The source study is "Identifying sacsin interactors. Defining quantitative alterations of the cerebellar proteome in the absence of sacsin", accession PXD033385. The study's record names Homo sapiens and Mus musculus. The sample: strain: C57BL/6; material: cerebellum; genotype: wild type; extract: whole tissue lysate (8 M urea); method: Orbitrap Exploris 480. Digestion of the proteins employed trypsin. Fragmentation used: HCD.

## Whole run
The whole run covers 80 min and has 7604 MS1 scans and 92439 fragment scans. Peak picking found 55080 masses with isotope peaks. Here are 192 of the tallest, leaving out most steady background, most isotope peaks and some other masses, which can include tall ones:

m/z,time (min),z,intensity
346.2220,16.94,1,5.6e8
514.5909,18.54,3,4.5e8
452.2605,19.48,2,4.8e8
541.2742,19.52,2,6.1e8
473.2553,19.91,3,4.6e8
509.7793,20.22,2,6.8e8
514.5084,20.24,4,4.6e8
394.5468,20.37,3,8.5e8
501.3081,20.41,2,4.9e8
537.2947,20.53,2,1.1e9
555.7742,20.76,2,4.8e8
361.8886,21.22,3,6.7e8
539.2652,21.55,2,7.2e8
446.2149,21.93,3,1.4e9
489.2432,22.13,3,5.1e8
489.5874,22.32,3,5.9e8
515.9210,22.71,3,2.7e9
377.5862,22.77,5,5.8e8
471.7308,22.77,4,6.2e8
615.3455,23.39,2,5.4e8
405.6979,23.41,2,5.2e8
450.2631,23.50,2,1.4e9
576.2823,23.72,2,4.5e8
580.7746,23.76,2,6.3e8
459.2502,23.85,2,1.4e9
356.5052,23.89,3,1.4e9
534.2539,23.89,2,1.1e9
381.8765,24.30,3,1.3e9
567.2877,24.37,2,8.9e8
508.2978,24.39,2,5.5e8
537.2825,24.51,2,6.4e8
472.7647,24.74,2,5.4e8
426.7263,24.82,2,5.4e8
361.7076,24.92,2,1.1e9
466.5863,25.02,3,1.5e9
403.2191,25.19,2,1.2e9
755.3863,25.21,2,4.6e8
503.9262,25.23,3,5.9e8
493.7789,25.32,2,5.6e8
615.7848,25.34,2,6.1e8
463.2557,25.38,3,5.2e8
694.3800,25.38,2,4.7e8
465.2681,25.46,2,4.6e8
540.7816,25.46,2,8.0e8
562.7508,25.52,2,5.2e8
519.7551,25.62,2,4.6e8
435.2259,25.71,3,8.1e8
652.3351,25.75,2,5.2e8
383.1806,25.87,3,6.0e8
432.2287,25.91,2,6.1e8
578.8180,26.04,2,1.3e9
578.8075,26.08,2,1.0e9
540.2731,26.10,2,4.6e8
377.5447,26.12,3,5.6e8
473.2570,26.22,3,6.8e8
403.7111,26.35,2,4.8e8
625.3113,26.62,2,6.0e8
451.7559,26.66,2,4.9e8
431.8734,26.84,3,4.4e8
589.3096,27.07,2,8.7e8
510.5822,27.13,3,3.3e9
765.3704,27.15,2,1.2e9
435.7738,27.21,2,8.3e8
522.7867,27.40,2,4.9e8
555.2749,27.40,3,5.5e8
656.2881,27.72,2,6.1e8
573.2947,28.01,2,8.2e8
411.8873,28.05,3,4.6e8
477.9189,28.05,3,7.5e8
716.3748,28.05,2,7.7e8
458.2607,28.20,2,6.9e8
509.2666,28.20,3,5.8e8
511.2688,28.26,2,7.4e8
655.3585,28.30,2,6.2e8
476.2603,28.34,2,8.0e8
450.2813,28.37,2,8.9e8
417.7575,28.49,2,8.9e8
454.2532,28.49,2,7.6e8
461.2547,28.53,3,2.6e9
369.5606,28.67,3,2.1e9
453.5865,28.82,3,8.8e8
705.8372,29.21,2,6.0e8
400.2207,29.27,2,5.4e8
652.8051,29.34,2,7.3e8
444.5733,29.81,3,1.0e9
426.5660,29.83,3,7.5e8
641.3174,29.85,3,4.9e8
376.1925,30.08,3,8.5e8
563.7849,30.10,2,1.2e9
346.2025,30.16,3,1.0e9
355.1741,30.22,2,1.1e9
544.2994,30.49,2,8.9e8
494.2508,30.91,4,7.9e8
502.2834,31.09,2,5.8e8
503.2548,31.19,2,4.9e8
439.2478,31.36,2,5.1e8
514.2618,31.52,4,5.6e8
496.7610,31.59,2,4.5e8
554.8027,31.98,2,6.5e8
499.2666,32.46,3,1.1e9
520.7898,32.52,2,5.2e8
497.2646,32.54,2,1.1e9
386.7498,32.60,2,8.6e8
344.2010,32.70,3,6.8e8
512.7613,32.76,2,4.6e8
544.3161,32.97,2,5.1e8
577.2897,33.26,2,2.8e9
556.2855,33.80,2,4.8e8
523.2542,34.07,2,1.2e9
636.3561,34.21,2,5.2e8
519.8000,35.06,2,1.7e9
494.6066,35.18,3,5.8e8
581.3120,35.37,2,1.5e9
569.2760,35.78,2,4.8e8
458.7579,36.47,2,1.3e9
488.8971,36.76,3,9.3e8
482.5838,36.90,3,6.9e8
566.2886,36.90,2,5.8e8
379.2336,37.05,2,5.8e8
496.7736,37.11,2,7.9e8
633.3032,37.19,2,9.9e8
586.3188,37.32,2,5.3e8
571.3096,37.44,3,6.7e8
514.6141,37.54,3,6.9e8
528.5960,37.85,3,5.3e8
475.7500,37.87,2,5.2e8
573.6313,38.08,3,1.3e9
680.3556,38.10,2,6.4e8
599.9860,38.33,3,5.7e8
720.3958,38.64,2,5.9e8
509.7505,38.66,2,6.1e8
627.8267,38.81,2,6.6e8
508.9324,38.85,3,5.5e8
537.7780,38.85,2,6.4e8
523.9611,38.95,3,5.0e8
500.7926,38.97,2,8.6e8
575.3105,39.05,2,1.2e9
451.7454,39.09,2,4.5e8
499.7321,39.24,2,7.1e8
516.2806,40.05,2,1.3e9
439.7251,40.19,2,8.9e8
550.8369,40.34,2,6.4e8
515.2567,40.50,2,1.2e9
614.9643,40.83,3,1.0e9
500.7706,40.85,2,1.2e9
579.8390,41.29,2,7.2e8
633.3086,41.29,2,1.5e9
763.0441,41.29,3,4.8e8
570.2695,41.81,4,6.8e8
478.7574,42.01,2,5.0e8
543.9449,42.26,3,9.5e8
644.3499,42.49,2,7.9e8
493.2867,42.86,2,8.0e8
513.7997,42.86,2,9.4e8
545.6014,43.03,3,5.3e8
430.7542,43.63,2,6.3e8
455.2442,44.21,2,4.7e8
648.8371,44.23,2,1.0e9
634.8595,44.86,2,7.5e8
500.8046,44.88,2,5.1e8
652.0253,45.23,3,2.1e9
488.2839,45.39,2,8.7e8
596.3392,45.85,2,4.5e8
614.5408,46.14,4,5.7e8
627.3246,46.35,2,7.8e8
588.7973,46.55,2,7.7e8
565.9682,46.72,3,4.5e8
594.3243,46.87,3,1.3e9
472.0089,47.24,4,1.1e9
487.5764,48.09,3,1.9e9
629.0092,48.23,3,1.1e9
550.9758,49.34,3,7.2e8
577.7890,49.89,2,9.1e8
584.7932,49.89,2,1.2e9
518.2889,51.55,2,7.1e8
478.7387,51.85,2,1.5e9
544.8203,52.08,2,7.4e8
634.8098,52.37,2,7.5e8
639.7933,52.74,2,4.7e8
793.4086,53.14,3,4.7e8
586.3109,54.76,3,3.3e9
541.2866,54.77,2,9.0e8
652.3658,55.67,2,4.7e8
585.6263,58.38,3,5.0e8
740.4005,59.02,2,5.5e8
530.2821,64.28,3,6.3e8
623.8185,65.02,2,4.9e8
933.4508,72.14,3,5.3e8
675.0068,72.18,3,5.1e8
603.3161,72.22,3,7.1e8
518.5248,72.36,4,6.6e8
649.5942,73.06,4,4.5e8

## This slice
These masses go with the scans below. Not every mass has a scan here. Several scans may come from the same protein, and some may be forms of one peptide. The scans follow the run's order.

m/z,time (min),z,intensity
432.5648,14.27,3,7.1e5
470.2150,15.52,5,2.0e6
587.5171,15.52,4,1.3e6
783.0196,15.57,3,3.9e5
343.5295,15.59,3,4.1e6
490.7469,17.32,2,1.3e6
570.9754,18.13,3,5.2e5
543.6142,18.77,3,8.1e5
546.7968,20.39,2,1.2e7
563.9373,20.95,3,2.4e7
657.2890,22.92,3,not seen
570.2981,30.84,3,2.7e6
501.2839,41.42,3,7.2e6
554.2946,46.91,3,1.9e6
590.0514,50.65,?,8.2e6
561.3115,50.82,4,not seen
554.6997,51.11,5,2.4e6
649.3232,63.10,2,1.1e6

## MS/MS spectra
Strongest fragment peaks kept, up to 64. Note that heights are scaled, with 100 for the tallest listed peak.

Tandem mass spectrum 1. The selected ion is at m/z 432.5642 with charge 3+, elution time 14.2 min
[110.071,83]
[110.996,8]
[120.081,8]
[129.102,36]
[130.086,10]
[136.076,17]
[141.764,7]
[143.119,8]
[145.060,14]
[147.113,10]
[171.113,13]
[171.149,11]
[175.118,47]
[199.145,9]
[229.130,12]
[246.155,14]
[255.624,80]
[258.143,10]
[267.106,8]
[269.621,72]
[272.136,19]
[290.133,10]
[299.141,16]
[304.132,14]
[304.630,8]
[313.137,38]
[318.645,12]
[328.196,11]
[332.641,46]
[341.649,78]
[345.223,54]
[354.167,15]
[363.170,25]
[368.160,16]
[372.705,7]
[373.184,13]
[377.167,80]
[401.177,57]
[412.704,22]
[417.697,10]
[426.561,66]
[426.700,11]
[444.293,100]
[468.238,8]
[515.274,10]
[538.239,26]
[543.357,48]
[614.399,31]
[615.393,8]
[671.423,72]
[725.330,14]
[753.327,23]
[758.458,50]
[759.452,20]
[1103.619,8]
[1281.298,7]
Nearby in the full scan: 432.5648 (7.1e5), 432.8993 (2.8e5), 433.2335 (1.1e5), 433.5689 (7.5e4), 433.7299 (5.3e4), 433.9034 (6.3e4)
Ion assignments: 175.118 y1, 246.155 y2, 345.223 y3, 444.293 y4, 543.357 y5, 614.399 y6, 671.423 y7, 758.458 y8, 272.136 b2, 401.177 b3, 538.239 b4, 269.621 b4 2+, 313.137 b5 2+, 341.649 b6 2+, 753.327 b7, 377.167 b7 2+, 426.700 b8 2+, 229.130 y2-NH3, 328.196 y3-NH3, 304.132 b5-H2O 2+, 304.630 b5-NH3 2+, 332.641 b6-H2O 2+, 368.160 b7-H2O 2+, 417.697 b8-H2O 2+, 373.184 a3, 725.330 a7, 426.561 precursor-H2O 3+, 143.119 int AV-CO, 145.060 int SG, 171.113 int AV, 171.149 int VV-CO, 199.145 int VV, 110.071 imm H
Leading candidate: RDEHSGAVVVAR
Estimated probability: 99%
Also possible: none

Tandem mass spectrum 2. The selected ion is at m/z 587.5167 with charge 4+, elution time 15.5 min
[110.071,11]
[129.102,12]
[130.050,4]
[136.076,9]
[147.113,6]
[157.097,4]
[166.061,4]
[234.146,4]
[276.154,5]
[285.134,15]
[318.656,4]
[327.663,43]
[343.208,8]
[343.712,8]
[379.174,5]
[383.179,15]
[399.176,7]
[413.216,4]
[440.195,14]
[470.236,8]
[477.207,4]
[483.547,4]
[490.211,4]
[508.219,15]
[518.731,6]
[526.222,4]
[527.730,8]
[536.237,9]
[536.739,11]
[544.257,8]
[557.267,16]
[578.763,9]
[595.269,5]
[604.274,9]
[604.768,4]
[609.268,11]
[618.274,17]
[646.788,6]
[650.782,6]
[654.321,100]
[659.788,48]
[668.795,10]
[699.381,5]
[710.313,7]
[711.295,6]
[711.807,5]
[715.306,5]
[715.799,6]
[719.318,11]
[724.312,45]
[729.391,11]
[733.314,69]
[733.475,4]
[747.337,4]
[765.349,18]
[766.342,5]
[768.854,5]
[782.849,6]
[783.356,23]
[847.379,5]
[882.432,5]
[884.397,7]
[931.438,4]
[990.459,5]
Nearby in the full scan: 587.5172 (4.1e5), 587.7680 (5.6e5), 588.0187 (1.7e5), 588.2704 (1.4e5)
Ion assignments: 147.113 y1, 276.154 y2, 413.216 y3, 470.236 y4, 557.267 y5, 654.321 y6, 327.663 y6 2+, 783.356 y7, 882.432 y8, 285.134 b2, 399.176 b3, 536.237 b4, 747.337 b6, 884.397 b7, 536.739 b9 2+, 618.274 b10 2+, 668.795 b11 2+, 733.314 b12 2+, 782.849 b13 2+, 847.379 b14 2+, 129.102 y1-H2O, 318.656 y6-H2O 2+, 765.349 y7-H2O, 766.342 y7-NH3, 383.179 y7-H2O 2+, 477.207 b8-H2O 2+, 527.730 b9-H2O 2+, 609.268 b10-H2O 2+, 659.788 b11-H2O 2+, 724.312 b12-H2O 2+, 379.174 int PSGH, 508.219 int PSGHE, 110.071 imm H, 136.076 imm Y
Leading candidate: FHNHPNHSTYTEVEPSGHEK
Estimated probability: 99%
Also possible: none

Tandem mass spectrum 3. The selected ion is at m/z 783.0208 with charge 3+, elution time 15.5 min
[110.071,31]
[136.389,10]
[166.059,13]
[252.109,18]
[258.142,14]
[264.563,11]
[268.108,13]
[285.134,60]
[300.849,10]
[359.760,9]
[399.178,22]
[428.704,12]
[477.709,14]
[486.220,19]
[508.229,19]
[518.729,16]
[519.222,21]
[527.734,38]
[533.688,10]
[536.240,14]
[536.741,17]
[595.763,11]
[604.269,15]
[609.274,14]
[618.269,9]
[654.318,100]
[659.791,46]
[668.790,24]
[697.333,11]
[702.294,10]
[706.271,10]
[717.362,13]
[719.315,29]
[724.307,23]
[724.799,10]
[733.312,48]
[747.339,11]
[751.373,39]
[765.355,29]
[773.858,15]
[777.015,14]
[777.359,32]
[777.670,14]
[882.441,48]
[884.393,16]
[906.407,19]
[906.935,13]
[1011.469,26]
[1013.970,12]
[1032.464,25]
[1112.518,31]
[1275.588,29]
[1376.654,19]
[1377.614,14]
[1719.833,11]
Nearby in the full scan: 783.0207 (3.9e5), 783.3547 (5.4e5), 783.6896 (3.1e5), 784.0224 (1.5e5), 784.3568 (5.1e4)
The same neutral mass as scan 2, at another charge and at about the same time. The peaks in common include that scan's b6, b7, b9 2+, b10 2+, b11 2+, b12 2+, y6 and y8.
Ion assignments: 654.318 y6, 882.441 y8, 1011.469 y9, 1112.518 y10, 1275.588 y11, 1376.654 y12, 906.407 y16 2+, 285.134 b2, 399.178 b3, 536.240 b4, 747.339 b6, 884.393 b7, 486.220 b8 2+, 536.741 b9 2+, 618.269 b10 2+, 668.790 b11 2+, 733.312 b12 2+, 258.142 y2-H2O, 765.355 y7-H2O, 477.709 b8-NH3 2+, 527.734 b9-H2O 2+, 609.274 b10-H2O 2+, 659.791 b11-H2O 2+, 724.307 b12-H2O 2+, 724.799 b12-NH3 2+, 773.858 b13-H2O 2+, 777.015 precursor-H2O 3+, 777.359 precursor-NH3 3+, 252.109 int HN, 110.071 imm H
Leading candidate: FHNHPNHSTYTEVEPSGHEK
Estimated probability: 99%
Also possible: none

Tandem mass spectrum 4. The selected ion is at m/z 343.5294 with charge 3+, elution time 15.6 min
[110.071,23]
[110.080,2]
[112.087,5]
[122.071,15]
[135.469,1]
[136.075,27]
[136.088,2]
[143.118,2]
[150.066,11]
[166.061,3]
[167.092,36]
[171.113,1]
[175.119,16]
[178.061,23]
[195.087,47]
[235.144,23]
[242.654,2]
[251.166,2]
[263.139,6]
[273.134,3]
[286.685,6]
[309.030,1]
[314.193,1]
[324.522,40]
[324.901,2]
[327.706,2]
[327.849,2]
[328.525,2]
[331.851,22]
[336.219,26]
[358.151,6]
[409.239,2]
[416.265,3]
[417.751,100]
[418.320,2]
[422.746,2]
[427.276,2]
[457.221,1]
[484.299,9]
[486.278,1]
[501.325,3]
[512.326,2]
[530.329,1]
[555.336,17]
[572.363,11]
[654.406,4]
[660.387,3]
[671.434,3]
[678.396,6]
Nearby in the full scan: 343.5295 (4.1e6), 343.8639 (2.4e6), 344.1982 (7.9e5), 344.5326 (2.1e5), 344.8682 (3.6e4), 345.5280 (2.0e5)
Ion assignments: 175.119 y1, 501.325 y4, 251.166 y4 2+, 572.363 y5, 286.685 y5 2+, 671.434 y6, 336.219 y6 2+, 417.751 y7 2+, 486.278 y8 2+, 324.522 y8 3+, 195.087 b2, 358.151 b3, 457.221 b4, 314.193 y2-NH3, 427.276 y3-NH3, 484.299 y4-NH3, 242.654 y4-NH3 2+, 555.336 y5-NH3, 654.406 y6-NH3, 327.706 y6-NH3 2+, 409.239 y7-NH3 2+, 167.092 a2, 143.118 int VA-CO, 171.113 int VA, 235.144 int YV-CO, 263.139 int YV, 110.071 imm H, 112.087 imm R-NH3, 136.075 imm Y
Leading candidate: GHYVAGLRR
Estimated probability: 99%
Also possible: none

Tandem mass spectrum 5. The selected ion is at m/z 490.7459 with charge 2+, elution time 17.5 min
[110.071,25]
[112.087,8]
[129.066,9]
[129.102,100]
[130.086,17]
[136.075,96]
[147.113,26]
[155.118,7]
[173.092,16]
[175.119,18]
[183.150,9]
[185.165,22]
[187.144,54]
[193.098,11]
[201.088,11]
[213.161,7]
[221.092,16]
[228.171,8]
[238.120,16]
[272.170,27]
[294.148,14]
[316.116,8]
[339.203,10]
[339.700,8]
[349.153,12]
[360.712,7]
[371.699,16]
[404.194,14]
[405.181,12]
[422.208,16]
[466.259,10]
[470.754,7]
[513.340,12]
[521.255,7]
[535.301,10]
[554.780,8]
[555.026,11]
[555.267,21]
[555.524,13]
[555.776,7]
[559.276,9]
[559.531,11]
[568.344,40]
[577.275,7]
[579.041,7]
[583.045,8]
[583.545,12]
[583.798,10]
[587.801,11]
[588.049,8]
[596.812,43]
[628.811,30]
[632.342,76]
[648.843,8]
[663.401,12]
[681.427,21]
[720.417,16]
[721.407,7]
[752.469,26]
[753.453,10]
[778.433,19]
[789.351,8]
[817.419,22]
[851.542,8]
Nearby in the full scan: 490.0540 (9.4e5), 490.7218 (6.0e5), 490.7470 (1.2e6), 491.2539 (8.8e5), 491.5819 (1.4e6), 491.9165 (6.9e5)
Ion assignments: 147.113 y1, 294.148 y2, 422.208 y3, 535.301 y4, 632.342 y5, 817.419 y7, 221.092 b2, 349.153 b3, 559.276 b5, 129.102 y1-H2O, 130.086 y1-NH3, 404.194 y3-H2O, 405.181 y3-NH3, 568.344 y5-CH4SO, 193.098 a2, 339.203 int QPI, 136.075 imm Y
Leading candidate: YGQPIQM(ox)K
Estimated probability: 99%
Also possible: none

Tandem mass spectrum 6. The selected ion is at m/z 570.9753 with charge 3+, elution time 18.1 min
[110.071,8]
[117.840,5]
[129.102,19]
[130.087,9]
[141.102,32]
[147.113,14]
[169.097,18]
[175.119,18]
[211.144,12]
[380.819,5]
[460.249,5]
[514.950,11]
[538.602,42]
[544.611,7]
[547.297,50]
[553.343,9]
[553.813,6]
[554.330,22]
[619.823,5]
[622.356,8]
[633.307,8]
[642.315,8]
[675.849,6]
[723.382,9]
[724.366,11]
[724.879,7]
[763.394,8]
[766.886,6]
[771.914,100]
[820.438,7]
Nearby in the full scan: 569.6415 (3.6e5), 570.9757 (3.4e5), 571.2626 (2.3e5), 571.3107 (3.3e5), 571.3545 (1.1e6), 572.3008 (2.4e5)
Ion assignments: 147.113 y1, 622.356 y10 2+, 723.382 y12 2+, 771.914 y13 2+, 820.438 y14 2+, 547.297 y14 3+, 169.097 b2, 724.366 b7, 675.849 b12 2+, 129.102 y1-H2O, 130.087 y1-NH3, 763.394 y13-NH3 2+, 141.102 a2
Leading candidate: APPSDKQDRINQTIK
Estimated probability: 99%
Also possible: none

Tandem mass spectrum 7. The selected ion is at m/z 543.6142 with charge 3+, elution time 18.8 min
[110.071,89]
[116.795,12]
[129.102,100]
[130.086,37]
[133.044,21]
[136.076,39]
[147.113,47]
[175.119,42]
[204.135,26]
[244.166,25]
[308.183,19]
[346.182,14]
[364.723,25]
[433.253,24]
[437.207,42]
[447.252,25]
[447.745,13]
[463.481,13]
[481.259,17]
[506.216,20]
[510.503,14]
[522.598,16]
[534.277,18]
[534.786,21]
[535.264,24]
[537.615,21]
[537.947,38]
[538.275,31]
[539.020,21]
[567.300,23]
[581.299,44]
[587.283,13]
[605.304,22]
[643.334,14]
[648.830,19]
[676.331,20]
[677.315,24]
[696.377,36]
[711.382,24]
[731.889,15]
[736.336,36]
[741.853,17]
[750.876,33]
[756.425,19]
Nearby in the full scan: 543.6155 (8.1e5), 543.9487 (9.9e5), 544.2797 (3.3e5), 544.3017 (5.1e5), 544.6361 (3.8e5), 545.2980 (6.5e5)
Ion assignments: 147.113 y1, 204.135 y2, 605.304 y5, 736.336 y6, 437.207 y7 2+, 756.425 b7, 447.252 b8 2+, 581.299 b10 2+, 741.853 b13 2+, 129.102 y1-H2O, 130.086 y1-NH3, 587.283 y5-H2O, 534.277 y9-H2O 2+, 537.615 precursor-H2O 3+, 537.947 precursor-NH3 3+, 481.259 int VLHM, 110.071 imm H, 136.076 imm Y
Leading candidate: SRKGDVLHMHYTGK
Estimated probability: 90%
Also possible: none

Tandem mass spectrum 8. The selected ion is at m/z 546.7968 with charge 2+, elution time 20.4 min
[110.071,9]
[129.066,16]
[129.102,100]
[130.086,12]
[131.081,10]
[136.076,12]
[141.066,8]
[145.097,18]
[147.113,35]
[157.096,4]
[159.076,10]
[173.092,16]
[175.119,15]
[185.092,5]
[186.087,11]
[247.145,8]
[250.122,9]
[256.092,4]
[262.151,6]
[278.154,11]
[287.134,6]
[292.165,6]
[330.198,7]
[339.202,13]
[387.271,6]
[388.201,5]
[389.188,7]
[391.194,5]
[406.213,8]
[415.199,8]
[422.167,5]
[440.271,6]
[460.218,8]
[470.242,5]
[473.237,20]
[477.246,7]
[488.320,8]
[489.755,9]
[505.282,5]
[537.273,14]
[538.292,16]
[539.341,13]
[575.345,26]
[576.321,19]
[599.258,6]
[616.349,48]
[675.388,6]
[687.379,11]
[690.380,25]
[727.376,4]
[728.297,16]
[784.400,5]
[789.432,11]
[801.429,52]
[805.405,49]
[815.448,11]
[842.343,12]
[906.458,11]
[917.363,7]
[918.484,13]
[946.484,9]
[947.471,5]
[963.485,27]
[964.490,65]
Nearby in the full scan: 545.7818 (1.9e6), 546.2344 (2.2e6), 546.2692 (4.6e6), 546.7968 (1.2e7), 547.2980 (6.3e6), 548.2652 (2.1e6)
Ion assignments: 147.113 y1, 278.154 y2, 406.213 y3, 616.349 y5, 801.429 y7, 964.490 y8, 292.165 b2, 477.246 b4, 687.379 b6, 815.448 b7, 946.484 b8, 129.102 y1-H2O, 130.086 y1-NH3, 388.201 y3-H2O, 389.188 y3-NH3, 727.376 y6-NH3, 784.400 y7-NH3, 947.471 y8-NH3, 460.218 b4-NH3, 918.484 a8, 339.202 int QPI, 470.242 int PIQM, 136.076 imm Y
Leading candidate: KYGQPIQMK
Estimated probability: 99%
Also possible: none

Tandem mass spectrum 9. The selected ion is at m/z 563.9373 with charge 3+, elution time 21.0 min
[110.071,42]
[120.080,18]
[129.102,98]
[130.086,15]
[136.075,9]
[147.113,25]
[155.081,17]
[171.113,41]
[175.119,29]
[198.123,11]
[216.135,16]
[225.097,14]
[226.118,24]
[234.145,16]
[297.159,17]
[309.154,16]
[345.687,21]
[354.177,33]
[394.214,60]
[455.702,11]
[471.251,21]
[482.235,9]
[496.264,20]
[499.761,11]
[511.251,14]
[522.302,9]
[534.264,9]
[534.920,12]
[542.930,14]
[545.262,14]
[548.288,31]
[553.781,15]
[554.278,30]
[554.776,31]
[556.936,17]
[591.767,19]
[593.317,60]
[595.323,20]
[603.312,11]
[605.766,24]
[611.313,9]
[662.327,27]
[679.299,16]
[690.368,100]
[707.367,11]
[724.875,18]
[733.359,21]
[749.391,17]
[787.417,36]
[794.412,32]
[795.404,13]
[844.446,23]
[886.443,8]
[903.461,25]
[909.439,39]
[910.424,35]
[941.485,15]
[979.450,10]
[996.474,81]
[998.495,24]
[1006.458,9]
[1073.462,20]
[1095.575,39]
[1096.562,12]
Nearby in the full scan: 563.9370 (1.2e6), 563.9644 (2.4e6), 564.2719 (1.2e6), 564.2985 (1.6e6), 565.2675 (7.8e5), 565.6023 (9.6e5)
Ion assignments: 147.113 y1, 234.145 y2, 909.439 y7, 733.359 y12 2+, 225.097 b2, 455.702 b8 2+, 1073.462 b9, 605.766 b10 2+, 679.299 b11 2+, 129.102 y1-H2O, 130.086 y1-NH3, 216.135 y2-H2O, 110.071 imm H, 120.080 imm F, 136.075 imm Y
Leading candidate: SHERDGVEYHFVSK
Estimated probability: 99%
Also possible: none

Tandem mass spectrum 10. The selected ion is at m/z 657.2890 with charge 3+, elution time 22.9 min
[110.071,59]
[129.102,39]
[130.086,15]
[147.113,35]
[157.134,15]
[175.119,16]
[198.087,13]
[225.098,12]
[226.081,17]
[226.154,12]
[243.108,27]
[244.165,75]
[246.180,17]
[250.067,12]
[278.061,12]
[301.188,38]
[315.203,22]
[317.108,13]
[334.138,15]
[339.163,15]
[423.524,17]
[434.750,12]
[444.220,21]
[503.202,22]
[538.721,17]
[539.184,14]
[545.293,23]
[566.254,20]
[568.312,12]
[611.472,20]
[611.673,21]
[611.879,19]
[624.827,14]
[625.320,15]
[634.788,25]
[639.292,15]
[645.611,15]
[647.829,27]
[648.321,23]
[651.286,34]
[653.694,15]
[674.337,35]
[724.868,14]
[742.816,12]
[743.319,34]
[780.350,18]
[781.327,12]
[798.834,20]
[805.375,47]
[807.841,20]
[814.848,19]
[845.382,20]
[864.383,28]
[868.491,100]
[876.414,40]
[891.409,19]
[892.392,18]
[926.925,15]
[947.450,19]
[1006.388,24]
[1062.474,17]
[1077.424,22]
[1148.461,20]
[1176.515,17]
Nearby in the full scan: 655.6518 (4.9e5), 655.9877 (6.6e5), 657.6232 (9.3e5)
Ion assignments: 147.113 y1, 244.165 y2, 315.203 y3, 545.293 y5, 674.337 y6, 805.375 y7, 876.414 y8, 947.450 y9, 1062.474 y10, 1176.515 y11, 743.319 y14 2+, 807.841 y15 2+, 864.383 y16 2+, 243.108 b2, 129.102 y1-H2O, 130.086 y1-NH3, 226.154 y2-H2O, 798.834 y15-H2O 2+, 225.098 b2-H2O, 226.081 b2-NH3, 339.163 b3-NH3, 1006.388 b9-NH3, 503.202 b9-H2O 2+, 1077.424 b10-NH3, 538.721 b10-H2O 2+, 1148.461 b11-NH3, 651.286 precursor-H2O 3+, 110.071 imm H
Leading candidate: QNLEGDHNDAAMETEAPK
Estimated probability: 99%
Also possible: none

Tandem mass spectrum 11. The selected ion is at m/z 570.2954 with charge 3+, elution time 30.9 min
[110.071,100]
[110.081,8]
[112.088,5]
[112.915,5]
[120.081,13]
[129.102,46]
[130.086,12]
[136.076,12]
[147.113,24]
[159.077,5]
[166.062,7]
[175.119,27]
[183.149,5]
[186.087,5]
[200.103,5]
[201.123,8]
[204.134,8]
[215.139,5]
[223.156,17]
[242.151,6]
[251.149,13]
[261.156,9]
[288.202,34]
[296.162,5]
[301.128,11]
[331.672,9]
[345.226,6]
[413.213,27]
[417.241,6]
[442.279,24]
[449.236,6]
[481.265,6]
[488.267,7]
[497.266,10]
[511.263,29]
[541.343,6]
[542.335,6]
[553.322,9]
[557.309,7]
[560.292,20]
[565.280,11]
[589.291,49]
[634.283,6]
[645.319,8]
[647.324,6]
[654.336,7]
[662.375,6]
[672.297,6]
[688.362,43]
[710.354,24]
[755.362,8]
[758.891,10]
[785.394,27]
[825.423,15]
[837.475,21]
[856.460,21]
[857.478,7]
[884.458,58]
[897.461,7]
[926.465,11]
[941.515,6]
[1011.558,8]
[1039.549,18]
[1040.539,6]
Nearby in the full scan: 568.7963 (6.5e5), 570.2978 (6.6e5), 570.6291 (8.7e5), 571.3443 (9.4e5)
Ion assignments: 175.119 y1, 288.202 y2, 417.241 y3, 589.291 y5, 688.362 y6, 825.423 y7, 413.213 y7 2+, 186.087 b3, 672.297 b8, 785.394 b9, 884.458 b10, 511.263 b11 2+, 856.460 a10, 200.103 int GAA, 110.071 imm H, 112.088 imm R-NH3
Leading candidate: GGAADRSGLVHVGDELR
Estimated probability: 99%
Also possible: none

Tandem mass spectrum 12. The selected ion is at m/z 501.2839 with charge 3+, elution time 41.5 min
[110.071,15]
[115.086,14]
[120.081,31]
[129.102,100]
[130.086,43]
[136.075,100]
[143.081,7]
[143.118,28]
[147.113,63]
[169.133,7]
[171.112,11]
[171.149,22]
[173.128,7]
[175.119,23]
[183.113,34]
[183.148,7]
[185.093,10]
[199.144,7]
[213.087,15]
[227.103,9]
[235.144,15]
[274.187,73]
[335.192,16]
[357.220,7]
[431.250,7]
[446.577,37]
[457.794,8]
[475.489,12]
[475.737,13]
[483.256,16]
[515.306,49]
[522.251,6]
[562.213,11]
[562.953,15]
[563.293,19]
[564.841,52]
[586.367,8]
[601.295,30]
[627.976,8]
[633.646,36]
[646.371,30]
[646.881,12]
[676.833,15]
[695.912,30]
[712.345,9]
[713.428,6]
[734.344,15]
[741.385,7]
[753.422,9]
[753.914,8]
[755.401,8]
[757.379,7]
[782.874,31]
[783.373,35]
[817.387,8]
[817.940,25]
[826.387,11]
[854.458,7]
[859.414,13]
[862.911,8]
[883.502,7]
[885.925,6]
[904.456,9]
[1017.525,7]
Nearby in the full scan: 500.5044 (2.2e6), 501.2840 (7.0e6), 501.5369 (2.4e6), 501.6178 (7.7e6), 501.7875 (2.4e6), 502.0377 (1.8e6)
Ion assignments: 147.113 y1, 457.794 y7 2+, 515.306 y8 2+, 564.841 y9 2+, 646.371 y10 2+, 431.250 y10 3+, 695.912 y11 2+, 129.102 y1-H2O, 130.086 y1-NH3, 183.113 a2, 136.075 imm Y
Leading candidate: (pyro)-QVYVDRLQELKK
Estimated probability: 99%
Also possible: none

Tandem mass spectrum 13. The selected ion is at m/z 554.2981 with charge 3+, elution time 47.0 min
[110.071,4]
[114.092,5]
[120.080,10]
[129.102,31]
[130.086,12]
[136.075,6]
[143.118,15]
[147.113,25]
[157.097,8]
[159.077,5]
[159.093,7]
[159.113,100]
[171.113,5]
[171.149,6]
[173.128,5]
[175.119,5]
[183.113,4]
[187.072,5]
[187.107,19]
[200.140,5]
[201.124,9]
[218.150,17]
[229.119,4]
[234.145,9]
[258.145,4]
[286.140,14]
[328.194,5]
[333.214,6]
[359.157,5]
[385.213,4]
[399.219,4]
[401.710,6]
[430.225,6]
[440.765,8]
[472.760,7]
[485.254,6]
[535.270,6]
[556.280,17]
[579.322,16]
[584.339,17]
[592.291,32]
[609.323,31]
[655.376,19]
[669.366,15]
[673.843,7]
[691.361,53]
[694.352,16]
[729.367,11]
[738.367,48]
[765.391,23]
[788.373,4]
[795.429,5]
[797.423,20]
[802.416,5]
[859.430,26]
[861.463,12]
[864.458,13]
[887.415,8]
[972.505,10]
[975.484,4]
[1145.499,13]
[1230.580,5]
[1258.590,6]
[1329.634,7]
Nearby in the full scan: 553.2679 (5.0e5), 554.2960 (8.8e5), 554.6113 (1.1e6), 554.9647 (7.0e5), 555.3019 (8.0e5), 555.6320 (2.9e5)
Ion assignments: 175.119 y1, 579.322 y5, 694.352 y6, 765.391 y7, 864.458 y8, 485.254 b4, 556.280 b5, 669.366 b6, 797.423 b7, 399.219 b7 2+, 975.484 y9-NH3, 691.361 b13-H2O 2+, 286.140 int VAD, 120.080 imm F
Leading candidate: ERQAALQVADGFISR
Estimated probability: 99%
Also possible: none
Probably co-isolated: KADIGVAM(ox)GIVGSDVSK/3 at m/z 554.96, with 147.113 y1, 200.140 b2, 234.145 y2, 333.214 y3, 535.270 y5, 584.339 b6, 592.291 y6, 655.376 b7, 802.416 b8, 859.430 b9, 861.463 y9

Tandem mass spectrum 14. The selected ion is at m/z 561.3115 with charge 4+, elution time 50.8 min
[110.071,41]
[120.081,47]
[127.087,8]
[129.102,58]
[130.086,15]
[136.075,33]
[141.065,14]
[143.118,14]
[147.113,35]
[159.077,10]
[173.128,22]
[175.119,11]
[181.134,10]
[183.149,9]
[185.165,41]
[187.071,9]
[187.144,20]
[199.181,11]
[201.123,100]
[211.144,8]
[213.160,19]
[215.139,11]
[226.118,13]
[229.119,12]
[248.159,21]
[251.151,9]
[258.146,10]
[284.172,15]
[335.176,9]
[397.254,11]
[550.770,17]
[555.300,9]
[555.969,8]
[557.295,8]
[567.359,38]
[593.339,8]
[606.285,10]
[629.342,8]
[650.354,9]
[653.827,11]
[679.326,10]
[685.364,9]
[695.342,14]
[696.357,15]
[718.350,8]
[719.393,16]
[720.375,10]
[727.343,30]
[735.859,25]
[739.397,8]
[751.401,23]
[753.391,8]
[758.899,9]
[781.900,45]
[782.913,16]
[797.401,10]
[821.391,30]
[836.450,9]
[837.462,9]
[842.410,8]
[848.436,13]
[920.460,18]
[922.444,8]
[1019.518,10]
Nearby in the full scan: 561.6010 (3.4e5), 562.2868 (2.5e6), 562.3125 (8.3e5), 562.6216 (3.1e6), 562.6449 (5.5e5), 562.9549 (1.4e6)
Ion assignments: 147.113 y1, 284.172 y2, 397.254 y3, 567.359 y5, 629.342 y17 3+, 258.146 b3, 593.339 b6, 650.354 b7, 696.357 b13 2+, 753.391 b14 2+, 781.900 b15 2+, 129.102 y1-H2O, 130.086 y1-NH3, 110.071 imm H
Leading candidate: SGLVHVGDELREVNGIAVLHK
Estimated probability: 98%
Also possible: none

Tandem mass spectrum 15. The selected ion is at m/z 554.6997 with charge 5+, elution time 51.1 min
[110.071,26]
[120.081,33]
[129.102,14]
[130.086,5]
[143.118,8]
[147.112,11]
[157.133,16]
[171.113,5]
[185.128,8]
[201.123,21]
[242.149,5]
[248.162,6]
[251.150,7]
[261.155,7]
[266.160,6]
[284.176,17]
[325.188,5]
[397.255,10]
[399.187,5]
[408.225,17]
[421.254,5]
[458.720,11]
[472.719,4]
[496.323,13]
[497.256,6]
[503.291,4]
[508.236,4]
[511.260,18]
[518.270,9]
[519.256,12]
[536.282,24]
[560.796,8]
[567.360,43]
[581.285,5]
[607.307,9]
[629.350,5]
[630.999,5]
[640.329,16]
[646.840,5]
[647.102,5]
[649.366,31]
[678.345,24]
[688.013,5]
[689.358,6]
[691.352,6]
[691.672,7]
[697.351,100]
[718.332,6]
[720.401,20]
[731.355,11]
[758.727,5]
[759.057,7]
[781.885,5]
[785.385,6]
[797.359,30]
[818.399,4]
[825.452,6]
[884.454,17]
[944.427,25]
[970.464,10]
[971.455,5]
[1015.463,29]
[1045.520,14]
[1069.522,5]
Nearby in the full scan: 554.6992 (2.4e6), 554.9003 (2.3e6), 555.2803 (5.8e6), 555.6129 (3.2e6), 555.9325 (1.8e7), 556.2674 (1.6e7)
Compared with scan 14, this peptide measures about 527.25 Da heavier. Shared peaks include scan 14's y1, y2, y3, y5 and y17 3+. Shifted by that mass, divided by the ion's charge: that scan's b3 to 785.385 (b9 here), b15 2+ to 1045.520 (b21 2+ here).
Ion assignments: 147.112 y1, 284.176 y2, 397.255 y3, 496.323 y4, 567.360 y5, 825.452 y15 2+, 629.350 y17 3+, 785.385 b9, 884.454 b10, 511.260 b11 2+, 560.796 b12 2+, 607.307 b18 3+, 640.329 b19 3+, 678.345 b20 3+, 1045.520 b21 2+, 697.351 b21 3+, 758.727 b23 3+, 129.102 y1-H2O, 130.086 y1-NH3, 266.160 y2-H2O, 143.118 int GL-CO, 157.133 int IA-CO, 171.113 int GL, 185.128 int IA, 242.149 int GIA, 251.150 int LH, 421.254 int AVLH, 110.071 imm H, 759.057 b23 3+ isotope
Leading candidate: GGAADRSGLVHVGDELREVNGIAVLHK
Estimated probability: 99%
Also possible: none

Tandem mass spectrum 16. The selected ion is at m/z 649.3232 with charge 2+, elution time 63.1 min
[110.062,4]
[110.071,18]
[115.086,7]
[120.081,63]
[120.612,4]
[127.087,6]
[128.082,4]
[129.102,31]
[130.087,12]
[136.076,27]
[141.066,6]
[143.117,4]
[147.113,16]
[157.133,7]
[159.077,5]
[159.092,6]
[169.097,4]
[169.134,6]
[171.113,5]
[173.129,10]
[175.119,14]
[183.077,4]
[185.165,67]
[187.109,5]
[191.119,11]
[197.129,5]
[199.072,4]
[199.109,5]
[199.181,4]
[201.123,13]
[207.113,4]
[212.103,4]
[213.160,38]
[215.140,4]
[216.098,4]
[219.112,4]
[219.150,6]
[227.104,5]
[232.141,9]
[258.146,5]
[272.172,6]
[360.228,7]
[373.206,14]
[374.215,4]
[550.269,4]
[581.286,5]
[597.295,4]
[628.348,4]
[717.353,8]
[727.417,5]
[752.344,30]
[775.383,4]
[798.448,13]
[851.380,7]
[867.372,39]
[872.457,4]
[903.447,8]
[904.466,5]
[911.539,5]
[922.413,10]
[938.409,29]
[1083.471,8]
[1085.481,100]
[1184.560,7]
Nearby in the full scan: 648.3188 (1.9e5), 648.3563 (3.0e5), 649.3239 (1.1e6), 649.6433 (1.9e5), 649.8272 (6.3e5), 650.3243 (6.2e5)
Ion assignments: 175.119 y1, 232.141 y2, 581.286 y4, 752.344 y6, 867.372 y7, 938.409 y8, 1085.481 y9, 1184.560 y10, 213.160 b2, 360.228 b3, 717.353 b7, 185.165 a2, 191.119 int FA-CO, 219.112 int FA, 120.081 imm F, 159.092 imm W
Leading candidate: IVFADGNFW(ox)GR
Estimated probability: 40%
Also possible: none

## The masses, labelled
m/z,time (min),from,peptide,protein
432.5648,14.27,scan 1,RDEHSGAVVVAR,Mpp3
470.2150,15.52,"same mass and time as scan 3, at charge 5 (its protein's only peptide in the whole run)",FHNHPNHSTYTEVEPSGHEK,Plxdc1 (rests on one peptide)
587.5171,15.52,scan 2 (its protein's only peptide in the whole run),FHNHPNHSTYTEVEPSGHEK,Plxdc1 (rests on one peptide)
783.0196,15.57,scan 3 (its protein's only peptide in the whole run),FHNHPNHSTYTEVEPSGHEK,Plxdc1 (rests on one peptide)
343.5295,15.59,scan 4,GHYVAGLRR,Mpp3
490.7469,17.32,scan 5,YGQPIQM(ox)K,Hspa4l
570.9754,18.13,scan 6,APPSDKQDRINQTIK,Hspa4l
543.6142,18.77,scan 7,SRKGDVLHMHYTGK,Fkbp2
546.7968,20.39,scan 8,KYGQPIQMK,Hspa4l
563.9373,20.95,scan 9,SHERDGVEYHFVSK,Mpp3
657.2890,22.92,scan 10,QNLEGDHNDAAMETEAPK,Hspa4l
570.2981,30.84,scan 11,GGAADRSGLVHVGDELR,Mpp3
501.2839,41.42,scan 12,(pyro)-QVYVDRLQELKK,Hspa4l
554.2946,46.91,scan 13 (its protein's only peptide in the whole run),ERQAALQVADGFISR,Capg (rests on one peptide)
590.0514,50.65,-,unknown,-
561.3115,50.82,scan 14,SGLVHVGDELREVNGIAVLHK,Mpp3
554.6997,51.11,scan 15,GGAADRSGLVHVGDELREVNGIAVLHK,Mpp3
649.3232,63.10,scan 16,IVFADGNFW(ox)GR (only a guess),"Oat, if the peptide is right"

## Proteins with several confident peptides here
- Scans 1, 4, 9, 11, 14 and 15: 6 peptides of MAGUK p55 subfamily member 3 (Mpp3, O88910). These scans cover residues 153-164, 168-194, 333-341 and 426-439 of its 568 residues.
- Scans 5, 6, 8, 10 and 12: 5 peptides of Heat shock 70 kDa protein 4L (Hspa4l, P48722). These scans cover residues 501-518, 559-573 and 672-691 of its 838 residues.